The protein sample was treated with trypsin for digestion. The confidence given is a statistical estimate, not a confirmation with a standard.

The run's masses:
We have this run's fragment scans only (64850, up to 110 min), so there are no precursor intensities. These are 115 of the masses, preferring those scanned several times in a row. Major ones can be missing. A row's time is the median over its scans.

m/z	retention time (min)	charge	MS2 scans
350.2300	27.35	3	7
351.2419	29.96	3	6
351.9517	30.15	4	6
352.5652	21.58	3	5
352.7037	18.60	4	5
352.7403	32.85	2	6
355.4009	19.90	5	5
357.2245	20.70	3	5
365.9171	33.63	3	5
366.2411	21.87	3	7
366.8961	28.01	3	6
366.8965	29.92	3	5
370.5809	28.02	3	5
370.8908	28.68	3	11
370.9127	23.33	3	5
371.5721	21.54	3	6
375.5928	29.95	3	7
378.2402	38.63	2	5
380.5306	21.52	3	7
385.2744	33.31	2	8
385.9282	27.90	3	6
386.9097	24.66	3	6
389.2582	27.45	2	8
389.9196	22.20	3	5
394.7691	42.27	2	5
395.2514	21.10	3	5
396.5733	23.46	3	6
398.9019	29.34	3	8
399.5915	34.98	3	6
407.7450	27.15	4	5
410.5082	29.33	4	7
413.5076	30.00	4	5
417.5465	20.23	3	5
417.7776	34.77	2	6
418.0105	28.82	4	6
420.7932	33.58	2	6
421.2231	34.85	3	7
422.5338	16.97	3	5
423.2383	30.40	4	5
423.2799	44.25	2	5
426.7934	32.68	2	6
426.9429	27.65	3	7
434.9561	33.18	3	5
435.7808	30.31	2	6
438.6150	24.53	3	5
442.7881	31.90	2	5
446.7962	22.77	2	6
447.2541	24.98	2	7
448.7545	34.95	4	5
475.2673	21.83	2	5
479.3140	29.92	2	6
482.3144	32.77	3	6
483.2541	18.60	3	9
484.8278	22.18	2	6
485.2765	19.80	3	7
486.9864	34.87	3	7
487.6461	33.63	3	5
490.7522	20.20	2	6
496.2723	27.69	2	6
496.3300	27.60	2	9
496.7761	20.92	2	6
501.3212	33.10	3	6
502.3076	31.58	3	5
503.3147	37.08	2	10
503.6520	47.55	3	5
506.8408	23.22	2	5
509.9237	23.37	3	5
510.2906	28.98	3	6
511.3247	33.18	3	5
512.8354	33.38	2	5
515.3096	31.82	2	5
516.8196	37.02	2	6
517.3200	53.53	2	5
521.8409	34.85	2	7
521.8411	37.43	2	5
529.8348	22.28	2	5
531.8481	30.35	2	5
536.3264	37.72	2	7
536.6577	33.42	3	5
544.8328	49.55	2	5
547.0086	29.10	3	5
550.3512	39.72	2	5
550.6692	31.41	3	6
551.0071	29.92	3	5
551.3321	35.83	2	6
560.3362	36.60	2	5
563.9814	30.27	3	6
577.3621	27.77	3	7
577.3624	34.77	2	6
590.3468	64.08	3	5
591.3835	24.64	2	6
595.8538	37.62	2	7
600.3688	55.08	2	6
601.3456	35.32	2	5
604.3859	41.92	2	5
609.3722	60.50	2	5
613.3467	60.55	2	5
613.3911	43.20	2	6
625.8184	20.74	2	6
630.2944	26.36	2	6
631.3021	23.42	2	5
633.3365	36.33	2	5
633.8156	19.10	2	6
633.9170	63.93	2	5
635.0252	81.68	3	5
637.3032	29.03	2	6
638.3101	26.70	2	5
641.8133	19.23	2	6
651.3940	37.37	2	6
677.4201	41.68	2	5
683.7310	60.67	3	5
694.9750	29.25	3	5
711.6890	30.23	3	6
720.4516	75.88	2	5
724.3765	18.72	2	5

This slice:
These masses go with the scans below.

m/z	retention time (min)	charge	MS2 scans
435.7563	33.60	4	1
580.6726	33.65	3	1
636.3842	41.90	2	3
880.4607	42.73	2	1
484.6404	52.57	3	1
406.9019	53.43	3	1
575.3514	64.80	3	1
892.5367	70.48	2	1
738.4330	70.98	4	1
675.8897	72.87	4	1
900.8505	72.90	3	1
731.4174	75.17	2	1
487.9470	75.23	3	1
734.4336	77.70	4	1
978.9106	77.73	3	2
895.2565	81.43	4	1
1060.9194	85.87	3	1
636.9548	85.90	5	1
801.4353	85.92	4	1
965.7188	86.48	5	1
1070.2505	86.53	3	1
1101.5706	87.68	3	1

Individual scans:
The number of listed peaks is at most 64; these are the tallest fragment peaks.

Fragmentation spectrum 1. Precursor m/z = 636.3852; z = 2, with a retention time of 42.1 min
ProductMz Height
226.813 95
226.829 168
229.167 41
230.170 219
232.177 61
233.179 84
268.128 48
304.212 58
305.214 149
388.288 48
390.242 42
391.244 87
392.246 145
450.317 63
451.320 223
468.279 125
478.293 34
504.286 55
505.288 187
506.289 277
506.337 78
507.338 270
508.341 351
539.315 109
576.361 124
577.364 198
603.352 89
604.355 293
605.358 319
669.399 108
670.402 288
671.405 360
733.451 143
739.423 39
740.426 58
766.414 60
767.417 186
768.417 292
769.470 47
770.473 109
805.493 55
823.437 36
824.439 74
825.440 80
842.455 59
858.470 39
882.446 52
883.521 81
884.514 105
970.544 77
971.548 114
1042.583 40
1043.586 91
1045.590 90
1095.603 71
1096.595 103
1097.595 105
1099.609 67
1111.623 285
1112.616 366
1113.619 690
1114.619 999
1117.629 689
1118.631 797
Marked peaks: no ion series assigned
Candidate: unknown

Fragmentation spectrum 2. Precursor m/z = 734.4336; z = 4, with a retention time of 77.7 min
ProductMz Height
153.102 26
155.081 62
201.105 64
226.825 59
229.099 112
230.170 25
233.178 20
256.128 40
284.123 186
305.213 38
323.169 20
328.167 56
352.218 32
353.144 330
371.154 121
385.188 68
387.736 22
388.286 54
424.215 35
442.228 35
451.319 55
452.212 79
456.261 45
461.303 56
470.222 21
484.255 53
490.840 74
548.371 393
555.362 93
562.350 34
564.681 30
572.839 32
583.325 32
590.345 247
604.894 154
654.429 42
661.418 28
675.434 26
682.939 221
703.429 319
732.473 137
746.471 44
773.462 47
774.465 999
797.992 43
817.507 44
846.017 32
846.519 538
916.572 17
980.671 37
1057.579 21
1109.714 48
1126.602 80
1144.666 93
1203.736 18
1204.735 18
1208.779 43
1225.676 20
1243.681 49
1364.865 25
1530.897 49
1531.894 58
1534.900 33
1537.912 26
Marked peaks: y1 +K[TMTpro] = 451.319 | y2 +P = 548.371 | y3 +K[TMTpro] = 980.671 | y3^2 = 490.840 | y4 +E = 1109.714 | y4^2 = 555.362 | y5 +V = 1208.779 | y5^2 = 604.894 | y6^2 +V = 654.429 | y7 +G = 1364.865 | y7^2 = 682.939 | y8^2 +V = 732.473 | y9^2 +M = 797.992 | y10^2 +P = 846.519 | y10^3 = 564.681 | b2 +[TMTpro]-GV = 461.303 | b3 +E = 590.345 | b4 +L = 703.429 | b5 +A = 774.465 | b8 +PGE = 1057.579 | b10 +SV = 1243.681 | b9-H2O = 1126.602 | b10-H2O = 1225.676 | a3 = 562.350 | a4 = 675.434 | a5 = 746.471 | int PG = 155.081 | int PM-CO = 201.105 | int PM = 229.099 | int PGE = 284.123 | int VPM = 328.167 | int PGES = 371.154 | int PMVG = 385.188 | int PGESV = 470.222 | int PMVGV = 484.255 | int PMVGVV = 583.325 | int VEK[TMTpro] = 661.418 | tag ion = 305.213
Candidate: [TMTpro]-GVELAPGESVPMVGVVEK[TMTpro]PK[TMTpro], very high

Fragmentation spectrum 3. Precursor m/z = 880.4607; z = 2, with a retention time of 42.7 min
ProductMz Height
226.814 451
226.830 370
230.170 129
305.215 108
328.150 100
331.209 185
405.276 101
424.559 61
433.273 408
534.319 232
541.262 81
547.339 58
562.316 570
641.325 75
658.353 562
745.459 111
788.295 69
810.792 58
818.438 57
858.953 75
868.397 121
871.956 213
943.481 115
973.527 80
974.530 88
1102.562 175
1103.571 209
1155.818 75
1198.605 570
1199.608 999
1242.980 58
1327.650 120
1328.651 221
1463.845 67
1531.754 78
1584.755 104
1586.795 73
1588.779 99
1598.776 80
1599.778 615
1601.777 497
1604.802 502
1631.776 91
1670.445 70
Marked peaks: y3 +VGR = 331.209 | y6 +PTE = 658.353 | y9 +GVE = 943.481 | y12 +PGT = 1198.605 | y13 +E = 1327.650 | b1 +[TMTpro]-Q = 433.273 | b2 +E = 562.316 | b7 = 973.527 | b8 +E = 1102.562 | y6-NH3 = 641.325 | a1 = 405.276 | a2 = 534.319 | int EPT = 328.150 | int PGTGVE = 541.262 | tag ion = 305.215 | b7+i = 974.530 | b8+i = 1103.571
Candidate: [TMTpro]-QEPGTGVEPTEVGR, very high

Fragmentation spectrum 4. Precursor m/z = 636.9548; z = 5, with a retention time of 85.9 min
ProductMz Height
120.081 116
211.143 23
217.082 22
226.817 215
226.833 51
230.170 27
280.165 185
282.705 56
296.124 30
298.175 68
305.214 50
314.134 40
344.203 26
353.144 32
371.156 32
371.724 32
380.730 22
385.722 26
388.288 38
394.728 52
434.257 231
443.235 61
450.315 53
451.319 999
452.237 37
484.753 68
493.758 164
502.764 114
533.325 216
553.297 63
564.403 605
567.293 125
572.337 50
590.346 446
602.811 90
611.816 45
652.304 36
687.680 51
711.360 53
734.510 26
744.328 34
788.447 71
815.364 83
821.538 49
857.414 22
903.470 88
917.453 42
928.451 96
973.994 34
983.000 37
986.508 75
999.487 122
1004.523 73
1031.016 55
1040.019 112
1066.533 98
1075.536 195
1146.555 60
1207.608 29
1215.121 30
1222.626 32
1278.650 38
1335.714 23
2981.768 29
Marked peaks: y1 +K[TMTpro] = 451.319 | y2 +L = 564.403 | y2^2 = 282.705 | y4 +VA = 734.510 | y5 +S = 821.538 | b1 +[TMTpro]-E = 434.257 | b2 +V = 533.325 | b3 +G = 590.346 | b5 +PT = 788.447 | b6 +D = 903.470 | b7 +T = 1004.523 | b9 +FA = 1222.626 | b10 +L = 1335.714 | b15^2 = 983.000 | b16^2 +N = 1040.019 | b17^2 +A = 1075.536 | b3-H2O = 572.337 | b7-H2O = 986.508 | b14-H2O^2 = 917.453 | b15-H2O^2 = 973.994 | b16-H2O^2 = 1031.016 | b17-H2O^2 = 1066.533 | b20-H2O^2 = 1215.121 | int PI = 211.143 | int TD = 217.082 | int PIS-H2O = 280.165 | int PTD-H2O = 296.124 | int PIS = 298.175 | int PTD = 314.134 | int GPTD = 371.156 | immonium F = 120.081 | tag ion = 305.214
Candidate: [TMTpro]-EVGPTDTFALYESHLNAPISVALK[TMTpro], very high

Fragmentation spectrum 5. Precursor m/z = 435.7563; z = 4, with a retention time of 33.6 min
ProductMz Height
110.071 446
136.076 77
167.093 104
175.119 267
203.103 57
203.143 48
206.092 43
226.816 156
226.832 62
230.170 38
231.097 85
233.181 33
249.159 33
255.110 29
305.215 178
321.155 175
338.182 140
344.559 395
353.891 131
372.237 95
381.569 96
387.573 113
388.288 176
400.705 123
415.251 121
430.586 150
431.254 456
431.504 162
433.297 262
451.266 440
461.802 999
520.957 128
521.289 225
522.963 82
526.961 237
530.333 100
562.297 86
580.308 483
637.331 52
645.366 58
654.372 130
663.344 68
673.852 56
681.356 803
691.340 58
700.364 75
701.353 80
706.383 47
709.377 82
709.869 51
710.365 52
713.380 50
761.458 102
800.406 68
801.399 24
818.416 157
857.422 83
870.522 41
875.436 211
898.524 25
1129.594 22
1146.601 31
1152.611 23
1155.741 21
Marked peaks: y1 +R = 175.119 | y2 +Y = 338.182 | y3 +L = 451.266 | y4 +E = 580.308 | y5 +T = 681.356 | y6 +H = 818.416 | y7 +G = 875.436 | y8^2 +K[TMTpro] = 654.372 | b3^2 +[TMTpro]-QK[TMTpro]G = 461.802 | b4^2 +H = 530.333 | b4^3 = 353.891 | b5^3 +T = 387.573 | b6^3 +E = 430.586 | y2-NH3 = 321.155 | y4-H2O = 562.297 | y5-H2O = 663.344 | y6-H2O = 800.406 | y6-H2O^2 = 400.705 | y7-H2O = 857.422 | precursor-H2O^4 = 431.254 | precursor-NH3^4 = 431.504 | int TE-CO = 203.103 | int TE = 231.097 | immonium H = 110.071 | immonium Y = 136.076 | tag ion = 305.215
Candidate: [TMTpro]-QK[TMTpro]GHTELYR, very high

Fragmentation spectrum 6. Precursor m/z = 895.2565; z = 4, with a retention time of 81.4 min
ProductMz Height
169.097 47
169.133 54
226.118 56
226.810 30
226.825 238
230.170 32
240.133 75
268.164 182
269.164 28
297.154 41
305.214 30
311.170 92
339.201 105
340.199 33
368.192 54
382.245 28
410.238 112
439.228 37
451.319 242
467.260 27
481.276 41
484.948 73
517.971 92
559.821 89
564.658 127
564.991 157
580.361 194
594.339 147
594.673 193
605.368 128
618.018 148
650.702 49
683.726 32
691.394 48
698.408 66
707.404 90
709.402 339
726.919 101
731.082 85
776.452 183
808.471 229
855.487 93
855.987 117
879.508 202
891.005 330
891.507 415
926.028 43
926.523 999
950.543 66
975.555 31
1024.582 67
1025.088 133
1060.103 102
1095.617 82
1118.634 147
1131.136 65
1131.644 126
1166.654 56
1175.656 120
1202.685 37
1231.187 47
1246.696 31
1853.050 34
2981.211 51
Marked peaks: y1 +K[TMTpro] = 451.319 | y2 +E = 580.361 | y3 +E = 709.402 | y4 +V = 808.471 | y5 +A = 879.508 | y6 +A = 950.543 | y8 +PA = 1118.634 | y8^2 = 559.821 | y9 +G = 1175.656 | y10 +A = 1246.696 | b5^2 = 605.368 | b6^2 +W = 698.408 | b7^2 +G = 726.919 | b8^2 +V = 776.452 | b10^2 +SA = 855.487 | b11^2 +A = 891.005 | b12^2 +A = 926.523 | b14^2 +PV = 1024.582 | b15^2 +A = 1060.103 | b16^2 +A = 1095.617 | b17^2 +A = 1131.136 | b18^2 +A = 1166.654 | y3-H2O = 691.394 | y6-NH3^2 = 467.260 | int AP = 169.097 | int AGP = 226.118 | int AAP = 240.133 | int APV = 268.164 | int AAGP = 297.154 | int AAAP = 311.170 | int AAPV = 339.201 | int PVAAA = 410.238 | int PVAAAA = 481.276 | tag ion = 305.214 | b10^2+i = 855.987 | b11^2+i = 891.507 | b14^2+i = 1025.088 | b17^2+i = 1131.644
Candidate: [TMTpro]-TLEEK[TMTpro]WGVSAAAPVAAAAAGPAAAVEEK[TMTpro], very high

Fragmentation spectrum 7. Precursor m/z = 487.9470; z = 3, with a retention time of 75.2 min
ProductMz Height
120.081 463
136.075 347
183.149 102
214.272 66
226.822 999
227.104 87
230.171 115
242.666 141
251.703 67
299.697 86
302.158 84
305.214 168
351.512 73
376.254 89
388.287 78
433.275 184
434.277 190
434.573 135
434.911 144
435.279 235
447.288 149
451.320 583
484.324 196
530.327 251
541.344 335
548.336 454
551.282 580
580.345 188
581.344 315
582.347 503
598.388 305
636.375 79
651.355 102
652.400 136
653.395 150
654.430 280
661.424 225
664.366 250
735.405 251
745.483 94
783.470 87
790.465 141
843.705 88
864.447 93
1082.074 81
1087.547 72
Marked peaks: y1 +K[TMTpro] = 451.320 | y2 +F = 598.388 | y2^2 = 299.697 | b2 +[TMTpro]-MD = 551.282 | b3 +L = 664.366 | b4 +A = 735.405 | b5 +E = 864.447 | a3 = 636.375 | immonium F = 120.081 | tag ion = 305.214
Candidate: [TMTpro]-MDLAEFK[TMTpro], high or [TMTpro]-MDIAEFK[TMTpro], very low

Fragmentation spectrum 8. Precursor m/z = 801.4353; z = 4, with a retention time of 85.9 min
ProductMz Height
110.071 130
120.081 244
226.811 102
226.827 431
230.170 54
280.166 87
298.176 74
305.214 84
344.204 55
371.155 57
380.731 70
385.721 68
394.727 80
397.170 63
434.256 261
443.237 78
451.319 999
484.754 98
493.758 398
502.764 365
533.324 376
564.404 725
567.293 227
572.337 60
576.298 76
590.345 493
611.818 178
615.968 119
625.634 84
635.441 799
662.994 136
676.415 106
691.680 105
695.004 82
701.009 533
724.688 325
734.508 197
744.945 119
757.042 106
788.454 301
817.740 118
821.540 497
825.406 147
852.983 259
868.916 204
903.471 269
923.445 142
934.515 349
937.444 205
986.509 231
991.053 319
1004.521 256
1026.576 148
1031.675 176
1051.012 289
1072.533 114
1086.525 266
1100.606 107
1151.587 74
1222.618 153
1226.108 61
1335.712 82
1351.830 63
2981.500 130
Marked peaks: no ion series assigned
Candidate: unidentified

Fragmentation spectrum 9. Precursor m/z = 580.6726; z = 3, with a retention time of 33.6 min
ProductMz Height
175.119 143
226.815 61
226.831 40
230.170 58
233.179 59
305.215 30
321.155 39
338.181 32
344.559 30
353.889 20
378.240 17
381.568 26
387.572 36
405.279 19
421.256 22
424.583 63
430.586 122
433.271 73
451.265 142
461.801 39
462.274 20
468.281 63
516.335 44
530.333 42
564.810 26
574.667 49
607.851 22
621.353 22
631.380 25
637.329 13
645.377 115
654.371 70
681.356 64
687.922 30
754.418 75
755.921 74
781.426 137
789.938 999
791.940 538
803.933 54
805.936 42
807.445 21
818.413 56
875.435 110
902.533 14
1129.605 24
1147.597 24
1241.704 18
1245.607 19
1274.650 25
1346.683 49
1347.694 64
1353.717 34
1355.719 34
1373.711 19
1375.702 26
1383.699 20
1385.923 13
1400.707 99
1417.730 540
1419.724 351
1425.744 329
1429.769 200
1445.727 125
Same neutral mass as scan 5, at another charge and at about the same time. The peaks in common include scan 5's b4^2, y1, y2, y3, y5, y6, y7 and y8^2.
Marked peaks: y1 +R = 175.119 | y2 +Y = 338.181 | y3 +L = 451.265 | y5 +TE = 681.356 | y6 +H = 818.413 | y7 +G = 875.435 | y8^2 +K[TMTpro] = 654.371 | b1 +[TMTpro]-Q = 433.271 | b3^2 +K[TMTpro]G = 461.801 | b4^2 +H = 530.333 | b6^2 +TE = 645.377 | y2-NH3 = 321.155 | a1 = 405.279 | precursor-H2O^3 = 574.667 | tag ion = 305.215
Candidate: [TMTpro]-QK[TMTpro]GHTELYR, very high

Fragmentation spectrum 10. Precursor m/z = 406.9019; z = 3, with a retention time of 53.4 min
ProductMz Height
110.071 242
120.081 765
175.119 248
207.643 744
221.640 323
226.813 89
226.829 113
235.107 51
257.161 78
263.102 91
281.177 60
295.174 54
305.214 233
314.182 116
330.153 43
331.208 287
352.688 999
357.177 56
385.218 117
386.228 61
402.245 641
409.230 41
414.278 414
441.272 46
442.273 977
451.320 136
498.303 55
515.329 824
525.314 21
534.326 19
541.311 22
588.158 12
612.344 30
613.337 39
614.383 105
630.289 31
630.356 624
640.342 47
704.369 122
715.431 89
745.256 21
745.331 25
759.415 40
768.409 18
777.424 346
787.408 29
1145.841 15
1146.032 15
Marked peaks: y1 +R = 175.119 | y3 +GV = 331.208 | y4 +A = 402.245 | y5 +L = 515.329 | y6 +D = 630.356 | y7 +F = 777.424 | b1 +[TMTpro]-H = 442.273 | b1^2 = 221.640 | b2^2 +F = 295.174 | b3 +D = 704.369 | b3^2 = 352.688 | b4^2 +L = 409.230 | y2-NH3 = 257.161 | y3-NH3 = 314.182 | y4-NH3 = 385.218 | y5-NH3 = 498.303 | y6-H2O = 612.344 | y7-H2O = 759.415 | a1 = 414.278 | int FD-CO = 235.107 | int FD = 263.102 | int DLAG = 357.177 | immonium H = 110.071 | immonium F = 120.081 | tag ion = 305.214
Candidate: [TMTpro]-HFDLAGVR, very high

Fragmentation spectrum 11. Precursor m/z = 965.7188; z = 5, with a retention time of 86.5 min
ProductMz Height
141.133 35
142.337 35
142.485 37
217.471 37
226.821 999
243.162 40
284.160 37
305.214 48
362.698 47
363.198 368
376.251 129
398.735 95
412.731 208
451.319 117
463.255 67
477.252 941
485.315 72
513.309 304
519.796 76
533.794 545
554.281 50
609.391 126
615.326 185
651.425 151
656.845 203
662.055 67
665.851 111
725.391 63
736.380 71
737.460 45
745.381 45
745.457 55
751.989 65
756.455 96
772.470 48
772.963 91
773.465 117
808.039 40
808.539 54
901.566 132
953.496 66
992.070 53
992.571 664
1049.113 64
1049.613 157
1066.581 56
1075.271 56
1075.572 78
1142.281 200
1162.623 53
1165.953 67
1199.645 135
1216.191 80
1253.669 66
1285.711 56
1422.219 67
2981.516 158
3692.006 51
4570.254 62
Marked peaks: y1 +K[TMTpro] = 451.319 | y3 +GT = 609.391 | y4 +F = 756.455 | y6^2 +K[TMTpro]I = 651.425 | y9^2 +AGD = 772.963 | y14^2 = 992.571 | y14^3 = 662.055 | y15^2 +I = 1049.113 | y30^3 = 1253.669 | b1 +[TMTpro]-A = 376.251 | b2 +H = 513.309 | b4 +PD = 725.391 | b4^2 = 363.198 | b5^2 +V = 412.731 | b6 +E = 953.496 | b6^2 = 477.252 | b7 +L = 1066.581 | b7^2 = 533.794 | b8^2 +Y = 615.326 | b9^2 +T = 665.851 | b9-H2O^2 = 656.845 | a2 = 485.315 | int PDVEL = 554.281 | tag ion = 305.214 | y9^2+i = 773.465 | y15^2+i = 1049.613
Candidate: [TMTpro]-AHPDVELYTASIDQGLNEHGYIIPGLGDAGDK[TMTpro]IFGTK[TMTpro], high

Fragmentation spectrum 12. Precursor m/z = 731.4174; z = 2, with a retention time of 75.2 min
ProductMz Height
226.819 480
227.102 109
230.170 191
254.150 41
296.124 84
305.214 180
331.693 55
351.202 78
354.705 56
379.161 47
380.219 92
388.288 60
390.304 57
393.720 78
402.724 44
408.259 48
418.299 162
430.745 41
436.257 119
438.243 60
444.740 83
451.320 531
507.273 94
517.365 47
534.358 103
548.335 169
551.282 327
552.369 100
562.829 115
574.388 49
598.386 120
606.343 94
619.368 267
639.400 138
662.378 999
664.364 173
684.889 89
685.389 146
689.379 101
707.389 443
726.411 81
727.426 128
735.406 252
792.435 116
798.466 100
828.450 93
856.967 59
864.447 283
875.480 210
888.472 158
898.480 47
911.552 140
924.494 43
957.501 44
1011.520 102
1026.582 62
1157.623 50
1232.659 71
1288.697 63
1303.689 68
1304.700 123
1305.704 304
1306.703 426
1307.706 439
The same neutral mass as scan 7, in a different charge state and at about the same time. Recurring here: that scan's b2, b3, b4, b5, y1 and y2.
Marked peaks: y1 +K[TMTpro] = 451.320 | y2 +F = 598.386 | y3 +E = 727.426 | y4 +A = 798.466 | y5 +L = 911.552 | y6 +D = 1026.582 | b1 +[TMTpro]-M = 436.257 | b2 +D = 551.282 | b3 +L = 664.364 | b4 +A = 735.406 | b5 +E = 864.447 | b6 +F = 1011.520 | a1 = 408.259 | tag ion = 305.214
Candidate: [TMTpro]-MDLAEFK[TMTpro], high or [TMTpro]-MDIAEFK[TMTpro], very low

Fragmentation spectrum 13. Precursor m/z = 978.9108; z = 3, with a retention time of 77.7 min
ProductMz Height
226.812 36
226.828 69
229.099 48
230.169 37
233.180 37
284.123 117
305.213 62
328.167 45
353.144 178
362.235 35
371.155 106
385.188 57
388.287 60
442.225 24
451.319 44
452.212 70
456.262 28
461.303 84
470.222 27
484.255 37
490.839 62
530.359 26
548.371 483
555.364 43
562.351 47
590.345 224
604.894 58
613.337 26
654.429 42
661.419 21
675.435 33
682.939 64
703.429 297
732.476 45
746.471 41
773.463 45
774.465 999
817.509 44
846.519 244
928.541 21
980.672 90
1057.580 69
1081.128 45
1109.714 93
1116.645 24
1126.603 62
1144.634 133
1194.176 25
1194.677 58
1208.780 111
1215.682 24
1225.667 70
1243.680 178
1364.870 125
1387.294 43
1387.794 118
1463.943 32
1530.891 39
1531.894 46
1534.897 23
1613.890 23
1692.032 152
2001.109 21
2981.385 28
The same neutral mass as scan 2, in a different charge state and at about the same time. Shared peaks include that scan's y4^2, y5, y5^2, y6^2, y7, y7^2, y8^2 and y10^2.
Marked peaks: y1 +K[TMTpro] = 451.319 | y2 +P = 548.371 | y3 +K[TMTpro] = 980.672 | y3^2 = 490.839 | y4 +E = 1109.714 | y4^2 = 555.364 | y5 +V = 1208.780 | y5^2 = 604.894 | y6^2 +V = 654.429 | y7 +G = 1364.870 | y7^2 = 682.939 | y8 +V = 1463.943 | y8^2 = 732.476 | y10 +PM = 1692.032 | y10^2 = 846.519 | y15^2 = 1081.128 | y16^2 +A = 1116.645 | b1 +[TMTpro]-G = 362.235 | b2 +V = 461.303 | b3 +E = 590.345 | b4 +L = 703.429 | b5 +A = 774.465 | b7 +PG = 928.541 | b8 +E = 1057.580 | b10 +SV = 1243.680 | b18^2 = 1194.176 | y2-H2O = 530.359 | b9-H2O = 1126.603 | b10-H2O = 1225.667 | a3 = 562.351 | a4 = 675.435 | a5 = 746.471 | a10 = 1215.682 | int PM = 229.099 | int PGE = 284.123 | int VPM = 328.167 | int PGES = 371.155 | int PMVG = 385.188 | int PGESV = 470.222 | int PMVGV = 484.255 | int VEK[TMTpro] = 661.419 | tag ion = 305.213 | b18^2+i = 1194.677
Candidate: [TMTpro]-GVELAPGESVPMVGVVEK[TMTpro]PK[TMTpro], very high

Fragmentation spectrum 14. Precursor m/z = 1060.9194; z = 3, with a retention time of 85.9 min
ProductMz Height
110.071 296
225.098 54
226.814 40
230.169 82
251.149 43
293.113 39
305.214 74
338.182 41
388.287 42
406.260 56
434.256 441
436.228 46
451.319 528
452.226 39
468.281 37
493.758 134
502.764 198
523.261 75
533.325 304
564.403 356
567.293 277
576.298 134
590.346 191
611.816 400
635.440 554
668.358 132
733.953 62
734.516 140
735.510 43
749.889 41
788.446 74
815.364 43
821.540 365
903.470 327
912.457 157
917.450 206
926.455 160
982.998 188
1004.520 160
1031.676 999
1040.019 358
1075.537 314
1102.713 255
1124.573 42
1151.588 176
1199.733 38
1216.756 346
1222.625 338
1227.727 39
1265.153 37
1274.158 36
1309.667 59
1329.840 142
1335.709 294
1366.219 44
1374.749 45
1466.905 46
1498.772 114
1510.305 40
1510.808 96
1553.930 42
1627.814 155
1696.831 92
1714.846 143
Same neutral mass as scan 4, at another charge and at about the same time. Shared peaks include scan 4's b9, b10, b15^2, b16^2, b17^2, y1, y2 and y5.
Marked peaks: y1 +K[TMTpro] = 451.319 | y2 +L = 564.403 | y3 +A = 635.440 | y5 +SV = 821.540 | y7 +PI = 1031.676 | y8 +A = 1102.713 | y9 +N = 1216.756 | y10 +L = 1329.840 | y11 +H = 1466.905 | y11^2 = 733.953 | y12 +S = 1553.930 | b1 +[TMTpro]-E = 434.256 | b2 +V = 533.325 | b3 +G = 590.346 | b5 +PT = 788.446 | b6 +D = 903.470 | b7 +T = 1004.520 | b8 +F = 1151.588 | b9 +A = 1222.625 | b10 +L = 1335.709 | b11 +Y = 1498.772 | b12 +E = 1627.814 | b13 +S = 1714.846 | b14^2 +H = 926.455 | b15^2 +L = 982.998 | b16^2 +N = 1040.019 | b17^2 +A = 1075.537 | y9-NH3 = 1199.733 | b13-H2O = 1696.831 | b14-H2O^2 = 917.450 | b21-NH3^2 = 1265.153 | a1 = 406.260 | int SH = 225.098 | int HL = 251.149 | int YE = 293.113 | int SHL = 338.182 | int HLNA = 436.228 | int SHLN = 452.226 | int PISVA = 468.281 | immonium H = 110.071 | tag ion = 305.214
Candidate: [TMTpro]-EVGPTDTFALYESHLNAPISVALK[TMTpro], very high

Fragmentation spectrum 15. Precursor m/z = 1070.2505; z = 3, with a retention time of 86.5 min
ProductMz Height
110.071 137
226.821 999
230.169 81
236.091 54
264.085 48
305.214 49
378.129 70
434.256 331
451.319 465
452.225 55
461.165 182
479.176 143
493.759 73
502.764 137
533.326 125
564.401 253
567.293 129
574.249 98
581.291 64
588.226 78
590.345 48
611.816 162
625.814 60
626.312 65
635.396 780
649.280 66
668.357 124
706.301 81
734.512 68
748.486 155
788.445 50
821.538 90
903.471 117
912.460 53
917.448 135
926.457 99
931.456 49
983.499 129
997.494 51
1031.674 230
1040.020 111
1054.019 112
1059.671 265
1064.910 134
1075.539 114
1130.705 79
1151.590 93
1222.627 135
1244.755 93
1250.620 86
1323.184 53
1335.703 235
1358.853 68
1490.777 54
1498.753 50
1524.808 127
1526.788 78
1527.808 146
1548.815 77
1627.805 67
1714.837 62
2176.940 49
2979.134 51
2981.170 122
Marked peaks: y1 +K[TMTpro] = 451.319 | y2 +L = 564.401 | y4 +VA = 734.512 | y7 +PIS[Formyl] = 1059.671 | y8 +A = 1130.705 | y9 +N = 1244.755 | b1 +[TMTpro]-E = 434.256 | b2 +V = 533.326 | b3 +G = 590.345 | b5 +PT = 788.445 | b6 +D = 903.471 | b8 +TF = 1151.590 | b9 +A = 1222.627 | b10 +L = 1335.703 | b11 +Y = 1498.753 | b12 +E = 1627.805 | b13 +S = 1714.837 | b14^2 +H = 926.457 | b16^2 +LN = 1040.020 | b17^2 +A = 1075.539 | b22^2 = 1323.184 | b14-H2O^2 = 917.448 | int SHLN = 452.225 | immonium H = 110.071 | tag ion = 305.214
Candidate: [TMTpro]-EVGPTDTFALYESHLNAPIS[Formyl]VALK[TMTpro], very low

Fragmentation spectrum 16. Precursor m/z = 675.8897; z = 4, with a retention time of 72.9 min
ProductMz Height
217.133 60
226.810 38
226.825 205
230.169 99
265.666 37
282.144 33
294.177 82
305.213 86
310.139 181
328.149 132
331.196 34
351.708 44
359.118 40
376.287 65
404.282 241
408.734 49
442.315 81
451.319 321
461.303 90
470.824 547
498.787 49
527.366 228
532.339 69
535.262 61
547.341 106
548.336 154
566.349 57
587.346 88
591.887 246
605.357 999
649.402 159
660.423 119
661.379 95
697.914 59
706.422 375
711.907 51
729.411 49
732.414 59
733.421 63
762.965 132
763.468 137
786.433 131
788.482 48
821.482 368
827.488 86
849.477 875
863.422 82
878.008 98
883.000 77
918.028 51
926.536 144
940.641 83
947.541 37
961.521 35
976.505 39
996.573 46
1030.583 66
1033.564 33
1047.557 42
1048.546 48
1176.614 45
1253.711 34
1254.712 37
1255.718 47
Marked peaks: y1 +K[TMTpro] = 451.319 | y2^2 +K[TMTpro] = 442.315 | y3 +G = 940.641 | y3^2 = 470.824 | y4^2 +I = 527.366 | y5^2 +E = 591.887 | y6^2 +D = 649.402 | y7^2 +N = 706.422 | y8^2 +L = 762.965 | y9^2 +E = 827.488 | y10^2 +T = 878.008 | y11^2 +P = 926.536 | b1 +[TMTpro]-V = 404.282 | b2 +G = 461.303 | b3 +S = 548.336 | b4 +G = 605.357 | b6 +PF = 849.477 | b9 +PTE = 1176.614 | y7-NH3^2 = 697.914 | y11-NH3^2 = 918.028 | b4-H2O = 587.346 | a1 = 376.287 | a6 = 821.482 | int PTE-H2O = 310.139 | int PTE = 328.149 | int NDE = 359.118 | tag ion = 305.213 | y8^2+i = 763.468
Candidate: [TMTpro]-VGSGPFPTELNDEIGK[TMTpro]K[TMTpro], very high
Likely also present: [TMTpro]-ELLQQNPLGYDK[TMTpro], 3+, precursor 676.05. Ions: b2 = 547.341 | y2 = 566.349 | b3 = 660.423 | y3 = 729.411 | y4 = 786.433 | b4 = 788.482 | y6 = 996.573 | b6 = 1030.583

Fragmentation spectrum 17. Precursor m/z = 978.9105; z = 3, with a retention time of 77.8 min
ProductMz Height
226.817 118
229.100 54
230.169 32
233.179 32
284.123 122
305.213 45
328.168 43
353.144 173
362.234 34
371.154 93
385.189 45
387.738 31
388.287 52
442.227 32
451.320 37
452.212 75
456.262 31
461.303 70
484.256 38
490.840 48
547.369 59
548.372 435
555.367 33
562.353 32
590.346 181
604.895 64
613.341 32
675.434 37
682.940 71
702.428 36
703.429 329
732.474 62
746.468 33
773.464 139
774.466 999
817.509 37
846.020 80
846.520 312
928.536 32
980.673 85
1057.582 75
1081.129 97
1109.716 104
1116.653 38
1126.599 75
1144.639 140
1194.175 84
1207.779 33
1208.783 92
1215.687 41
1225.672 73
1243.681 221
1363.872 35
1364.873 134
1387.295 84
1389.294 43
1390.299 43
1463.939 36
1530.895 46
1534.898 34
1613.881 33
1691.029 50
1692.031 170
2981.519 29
Same precursor as scan 13 and at about the same time. Shared peaks include that scan's y7, y7^2, y8, y8^2, y10, y10^2, y15^2 and y16^2.
Marked peaks: y1 +K[TMTpro] = 451.320 | y2 +P = 548.372 | y3 +K[TMTpro] = 980.673 | y3^2 = 490.840 | y4 +E = 1109.716 | y5 +V = 1208.783 | y5^2 = 604.895 | y7 +GV = 1364.873 | y7^2 = 682.940 | y8 +V = 1463.939 | y8^2 = 732.474 | y10 +PM = 1692.031 | y10^2 = 846.520 | y15^2 = 1081.129 | y16^2 +A = 1116.653 | b1 +[TMTpro]-G = 362.234 | b2 +V = 461.303 | b3 +E = 590.346 | b4 +L = 703.429 | b5 +A = 774.466 | b7 +PG = 928.536 | b8 +E = 1057.582 | b10 +SV = 1243.681 | b18^2 = 1194.175 | b9-H2O = 1126.599 | b10-H2O = 1225.672 | a3 = 562.353 | a4 = 675.434 | a5 = 746.468 | a10 = 1215.687 | int PM = 229.100 | int PGE = 284.123 | int VPM = 328.168 | int PGES = 371.154 | int PMVG = 385.189 | int PMVGV = 484.256 | tag ion = 305.213
Candidate: [TMTpro]-GVELAPGESVPMVGVVEK[TMTpro]PK[TMTpro], very high

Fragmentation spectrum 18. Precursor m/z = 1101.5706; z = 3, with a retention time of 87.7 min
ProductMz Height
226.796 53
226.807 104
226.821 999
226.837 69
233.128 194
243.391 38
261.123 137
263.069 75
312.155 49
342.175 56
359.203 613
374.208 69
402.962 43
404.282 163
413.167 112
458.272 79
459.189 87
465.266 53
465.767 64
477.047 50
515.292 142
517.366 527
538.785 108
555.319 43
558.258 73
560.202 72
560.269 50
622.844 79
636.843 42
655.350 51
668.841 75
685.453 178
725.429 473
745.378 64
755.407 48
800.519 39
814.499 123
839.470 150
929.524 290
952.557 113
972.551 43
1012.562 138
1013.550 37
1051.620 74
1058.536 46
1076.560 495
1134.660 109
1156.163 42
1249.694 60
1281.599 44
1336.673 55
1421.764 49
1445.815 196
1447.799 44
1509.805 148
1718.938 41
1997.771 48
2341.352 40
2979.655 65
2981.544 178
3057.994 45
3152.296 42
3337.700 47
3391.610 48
Marked peaks: y3 +PSR = 359.203 | y4 +V = 458.272 | y5 +G = 515.292 | y7 +PL = 725.429 | y8 +N = 839.470 | y9 +L = 952.557 | y10 +V = 1051.620 | y14 = 1509.805 | y14^2 = 755.407 | b1 +[TMTpro]-V = 404.282 | b2 +L = 517.366 | b4 +PA = 685.453 | b5 +E = 814.499 | b6 +D = 929.524 | b7 +M[Oxidation] = 1076.560 | b9 +PY = 1336.673 | y3-NH3 = 342.175 | y11-CH4SO = 1134.660 | y12-CH4SO = 1249.694 | y14-CH4SO = 1445.815 | b7-CH4SO = 1012.562 | int PY-CO = 233.128 | int PY = 261.123 | int DM[Oxidation] = 263.069 | int PVD = 312.155 | int PYL = 374.208 | int PAED = 413.167 | int PVDM[Oxidation] = 459.189 | int PVDM[Oxidation]V = 558.258 | int PAEDM[Oxidation] = 560.202 | int PYLAD = 560.269
Candidate: [TMTpro]-VLPAEDM[Oxidation]PYLADGTPVDM[Oxidation]VLNPLGVPSR, very high

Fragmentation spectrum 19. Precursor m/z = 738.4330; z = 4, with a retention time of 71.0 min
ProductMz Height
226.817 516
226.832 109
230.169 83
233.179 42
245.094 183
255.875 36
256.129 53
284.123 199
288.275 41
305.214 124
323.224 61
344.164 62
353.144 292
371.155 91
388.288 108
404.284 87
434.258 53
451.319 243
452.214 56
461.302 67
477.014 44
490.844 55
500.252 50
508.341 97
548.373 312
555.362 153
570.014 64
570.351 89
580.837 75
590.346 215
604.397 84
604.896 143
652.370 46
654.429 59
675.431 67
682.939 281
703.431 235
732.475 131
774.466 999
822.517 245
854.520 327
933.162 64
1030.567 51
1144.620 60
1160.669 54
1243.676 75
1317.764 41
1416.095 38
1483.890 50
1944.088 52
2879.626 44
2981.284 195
Compared with scan 13, this peptide measures about 15.99 Da heavier. Recurring here: that scan's y1, y2, y3^2, y4^2, y5^2, y6^2, y7^2 and y8^2. Shifted by that mass, divided by the ion's charge: scan 13's y10^2 to 854.520.
Marked peaks: y1 +K[TMTpro] = 451.319 | y2 +P = 548.373 | y3^2 +K[TMTpro] = 490.844 | y4^2 +E = 555.362 | y5^2 +V = 604.896 | y6^2 +V = 654.429 | y7^2 +G = 682.939 | y8^2 +V = 732.475 | y10^2 +PM[Oxidation] = 854.520 | y10^3 = 570.014 | b2 +[TMTpro]-GV = 461.302 | b3 +E = 590.346 | b4 +L = 703.431 | b5 +A = 774.466 | b9 = 1144.620 | b10 +V = 1243.676 | y10-CH4SO^2 = 822.517 | a4 = 675.431 | int PM[Oxidation] = 245.094 | int PGE = 284.123 | int VPM[Oxidation] = 344.164 | int PGES = 371.155 | int PM[Oxidation]VGV = 500.252 | tag ion = 305.214 | y10^3+i = 570.351
Candidate: [TMTpro]-GVELAPGESVPM[Oxidation]VGVVEK[TMTpro]PK[TMTpro], very high

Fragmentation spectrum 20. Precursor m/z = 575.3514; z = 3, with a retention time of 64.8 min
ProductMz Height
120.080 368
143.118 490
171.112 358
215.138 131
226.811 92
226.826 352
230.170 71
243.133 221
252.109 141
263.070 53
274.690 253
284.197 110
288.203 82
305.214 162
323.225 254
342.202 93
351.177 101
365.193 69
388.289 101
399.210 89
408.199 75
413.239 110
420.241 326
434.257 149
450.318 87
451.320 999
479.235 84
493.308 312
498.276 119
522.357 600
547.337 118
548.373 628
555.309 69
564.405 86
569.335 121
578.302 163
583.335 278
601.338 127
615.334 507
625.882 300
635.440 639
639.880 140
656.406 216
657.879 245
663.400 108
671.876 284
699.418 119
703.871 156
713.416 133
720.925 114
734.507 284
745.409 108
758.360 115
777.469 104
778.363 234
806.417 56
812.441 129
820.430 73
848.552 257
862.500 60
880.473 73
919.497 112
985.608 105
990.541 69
Marked peaks: y1 +K[TMTpro] = 451.320 | y2 +A = 522.357 | y3 +L = 635.440 | y4 +V = 734.507 | y5 +N = 848.552 | y6 +H = 985.608 | y6^2 = 493.308 | y10^2 = 656.406 | y11^2 +E = 720.925 | y12^2 +L = 777.469 | b2 +AV = 171.112 | b3 +L = 284.197 | b4 +E = 413.239 | b10 = 990.541 | a2 = 143.118 | int VLE = 342.202 | int VHN = 351.177 | int AGVH = 365.193 | int GVHN = 408.199 | tag ion = 305.214
Candidate: AVLEVAGVHNVLAK[TMTpro], very high

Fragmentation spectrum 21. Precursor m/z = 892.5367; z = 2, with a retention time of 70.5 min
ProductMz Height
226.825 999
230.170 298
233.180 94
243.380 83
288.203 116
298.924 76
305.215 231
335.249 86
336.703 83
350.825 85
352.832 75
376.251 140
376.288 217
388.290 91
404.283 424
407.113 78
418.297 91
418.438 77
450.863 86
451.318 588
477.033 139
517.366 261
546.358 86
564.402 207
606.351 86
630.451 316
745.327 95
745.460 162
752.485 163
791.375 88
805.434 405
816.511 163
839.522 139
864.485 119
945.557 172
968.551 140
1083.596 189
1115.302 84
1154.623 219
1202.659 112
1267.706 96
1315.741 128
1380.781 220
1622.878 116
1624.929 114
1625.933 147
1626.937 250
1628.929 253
Marked peaks: y1 +K[TMTpro] = 451.318 | y2 +I = 564.402 | y4 +ST = 752.485 | y5 +S = 839.522 | y6 +E = 968.551 | y7 +D = 1083.596 | y8 +A = 1154.623 | y9 +L = 1267.706 | y10 +L = 1380.781 | b1 +[TMTpro]-V = 404.283 | b2 +L = 517.366 | b3 +L = 630.451 | b5 +AD = 816.511 | b6 +E = 945.557 | b9-H2O = 1202.659 | b10-H2O = 1315.741 | a1 = 376.288 | tag ion = 305.215
Candidate: [TMTpro]-VLLADESSTIK[TMTpro], very high

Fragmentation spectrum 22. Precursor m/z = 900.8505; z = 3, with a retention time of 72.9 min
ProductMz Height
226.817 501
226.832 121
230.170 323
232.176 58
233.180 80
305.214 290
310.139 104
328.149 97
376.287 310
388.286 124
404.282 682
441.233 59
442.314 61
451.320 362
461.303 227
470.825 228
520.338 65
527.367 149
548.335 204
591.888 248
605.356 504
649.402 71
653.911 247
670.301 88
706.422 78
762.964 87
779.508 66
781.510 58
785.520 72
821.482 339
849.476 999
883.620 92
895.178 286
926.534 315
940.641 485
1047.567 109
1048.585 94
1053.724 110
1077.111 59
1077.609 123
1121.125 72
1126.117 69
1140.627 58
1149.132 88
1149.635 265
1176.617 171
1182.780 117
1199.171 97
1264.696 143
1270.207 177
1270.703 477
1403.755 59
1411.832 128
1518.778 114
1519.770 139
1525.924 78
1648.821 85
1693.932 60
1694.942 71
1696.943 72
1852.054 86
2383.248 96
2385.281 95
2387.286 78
Same neutral mass as scan 16, in a different charge state and at about the same time. Recurring here: scan 16's y3, y3^2, y4^2, y5^2, y6^2, y7^2, y8^2 and y11^2.
Marked peaks: y1 +K[TMTpro] = 451.320 | y2 +K[TMTpro] = 883.620 | y2^2 = 442.314 | y3 +G = 940.641 | y3^2 = 470.825 | y4 +I = 1053.724 | y4^2 = 527.367 | y5^2 +E = 591.888 | y6^2 +D = 649.402 | y7 +N = 1411.832 | y7^2 = 706.422 | y8^2 +L = 762.964 | y11 +PTE = 1852.054 | y11^2 = 926.534 | y14^2 +GPF = 1077.111 | y16^2 +GS = 1149.132 | b1 +[TMTpro]-V = 404.282 | b2 +G = 461.303 | b3 +S = 548.335 | b4 +G = 605.356 | b6 +PF = 849.476 | b8 +PT = 1047.567 | b9 +E = 1176.617 | b11 +LN = 1403.755 | b12 +D = 1518.778 | y16-NH3^2 = 1140.627 | a1 = 376.287 | a3 = 520.338 | a6 = 821.482 | precursor-NH3^3 = 895.178 | int PTE-H2O = 310.139 | int PTE = 328.149 | int PTEL = 441.233 | int PTELND = 670.301 | tag ion = 305.214 | y14^2+i = 1077.609 | b12+i = 1519.770
Candidate: [TMTpro]-VGSGPFPTELNDEIGK[TMTpro]K[TMTpro], very high

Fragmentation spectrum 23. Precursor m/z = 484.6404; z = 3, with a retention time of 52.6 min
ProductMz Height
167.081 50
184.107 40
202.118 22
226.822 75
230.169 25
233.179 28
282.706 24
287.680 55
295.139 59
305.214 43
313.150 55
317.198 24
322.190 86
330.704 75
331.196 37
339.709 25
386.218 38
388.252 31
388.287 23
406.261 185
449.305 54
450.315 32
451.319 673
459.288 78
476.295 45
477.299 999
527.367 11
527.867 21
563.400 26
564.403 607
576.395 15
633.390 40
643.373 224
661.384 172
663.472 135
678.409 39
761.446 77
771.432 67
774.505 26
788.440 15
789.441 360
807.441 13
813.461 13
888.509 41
Marked peaks: y1 +K[TMTpro] = 451.319 | y2 +L = 564.403 | y2^2 = 282.706 | y3 +V = 663.472 | b1 +[TMTpro]-T = 406.261 | b2 +A = 477.299 | b4 +PS = 661.384 | b5 +Q = 789.441 | b6 +V = 888.509 | y4-NH3 = 774.505 | b2-H2O = 459.288 | b4-H2O = 643.373 | b5-H2O = 771.432 | a2 = 449.305 | a4 = 633.390 | a5 = 761.446 | int PSQ-H2O = 295.139 | int PSQ = 313.150 | tag ion = 305.214
Candidate: [TMTpro]-TAPSQVLK[TMTpro], very high

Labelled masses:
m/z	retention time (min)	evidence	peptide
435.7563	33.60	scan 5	[TMTpro]-QK[TMTpro]GHTELYR
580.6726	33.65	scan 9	[TMTpro]-QK[TMTpro]GHTELYR
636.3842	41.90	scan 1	not assigned
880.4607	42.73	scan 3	[TMTpro]-QEPGTGVEPTEVGR
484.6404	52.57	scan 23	[TMTpro]-TAPSQVLK[TMTpro]
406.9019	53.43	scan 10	[TMTpro]-HFDLAGVR
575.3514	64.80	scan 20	AVLEVAGVHNVLAK[TMTpro]
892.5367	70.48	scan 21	[TMTpro]-VLLADESSTIK[TMTpro]
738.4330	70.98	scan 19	[TMTpro]-GVELAPGESVPM[Oxidation]VGVVEK[TMTpro]PK[TMTpro]
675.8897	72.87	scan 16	[TMTpro]-VGSGPFPTELNDEIGK[TMTpro]K[TMTpro]
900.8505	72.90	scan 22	[TMTpro]-VGSGPFPTELNDEIGK[TMTpro]K[TMTpro]
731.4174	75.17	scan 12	[TMTpro]-MDLAEFK[TMTpro]
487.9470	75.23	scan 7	[TMTpro]-MDLAEFK[TMTpro]
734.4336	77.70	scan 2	[TMTpro]-GVELAPGESVPMVGVVEK[TMTpro]PK[TMTpro]
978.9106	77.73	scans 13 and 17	[TMTpro]-GVELAPGESVPMVGVVEK[TMTpro]PK[TMTpro]
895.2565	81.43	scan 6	[TMTpro]-TLEEK[TMTpro]WGVSAAAPVAAAAAGPAAAVEEK[TMTpro]
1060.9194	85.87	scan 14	[TMTpro]-EVGPTDTFALYESHLNAPISVALK[TMTpro]
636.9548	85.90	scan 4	[TMTpro]-EVGPTDTFALYESHLNAPISVALK[TMTpro]
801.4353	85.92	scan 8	not assigned
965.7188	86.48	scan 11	[TMTpro]-AHPDVELYTASIDQGLNEHGYIIPGLGDAGDK[TMTpro]IFGTK[TMTpro]
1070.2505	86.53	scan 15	[TMTpro]-EVGPTDTFALYESHLNAPIS[Formyl]VALK[TMTpro] (only a guess)
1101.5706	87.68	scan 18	[TMTpro]-VLPAEDM[Oxidation]PYLADGTPVDM[Oxidation]VLNPLGVPSR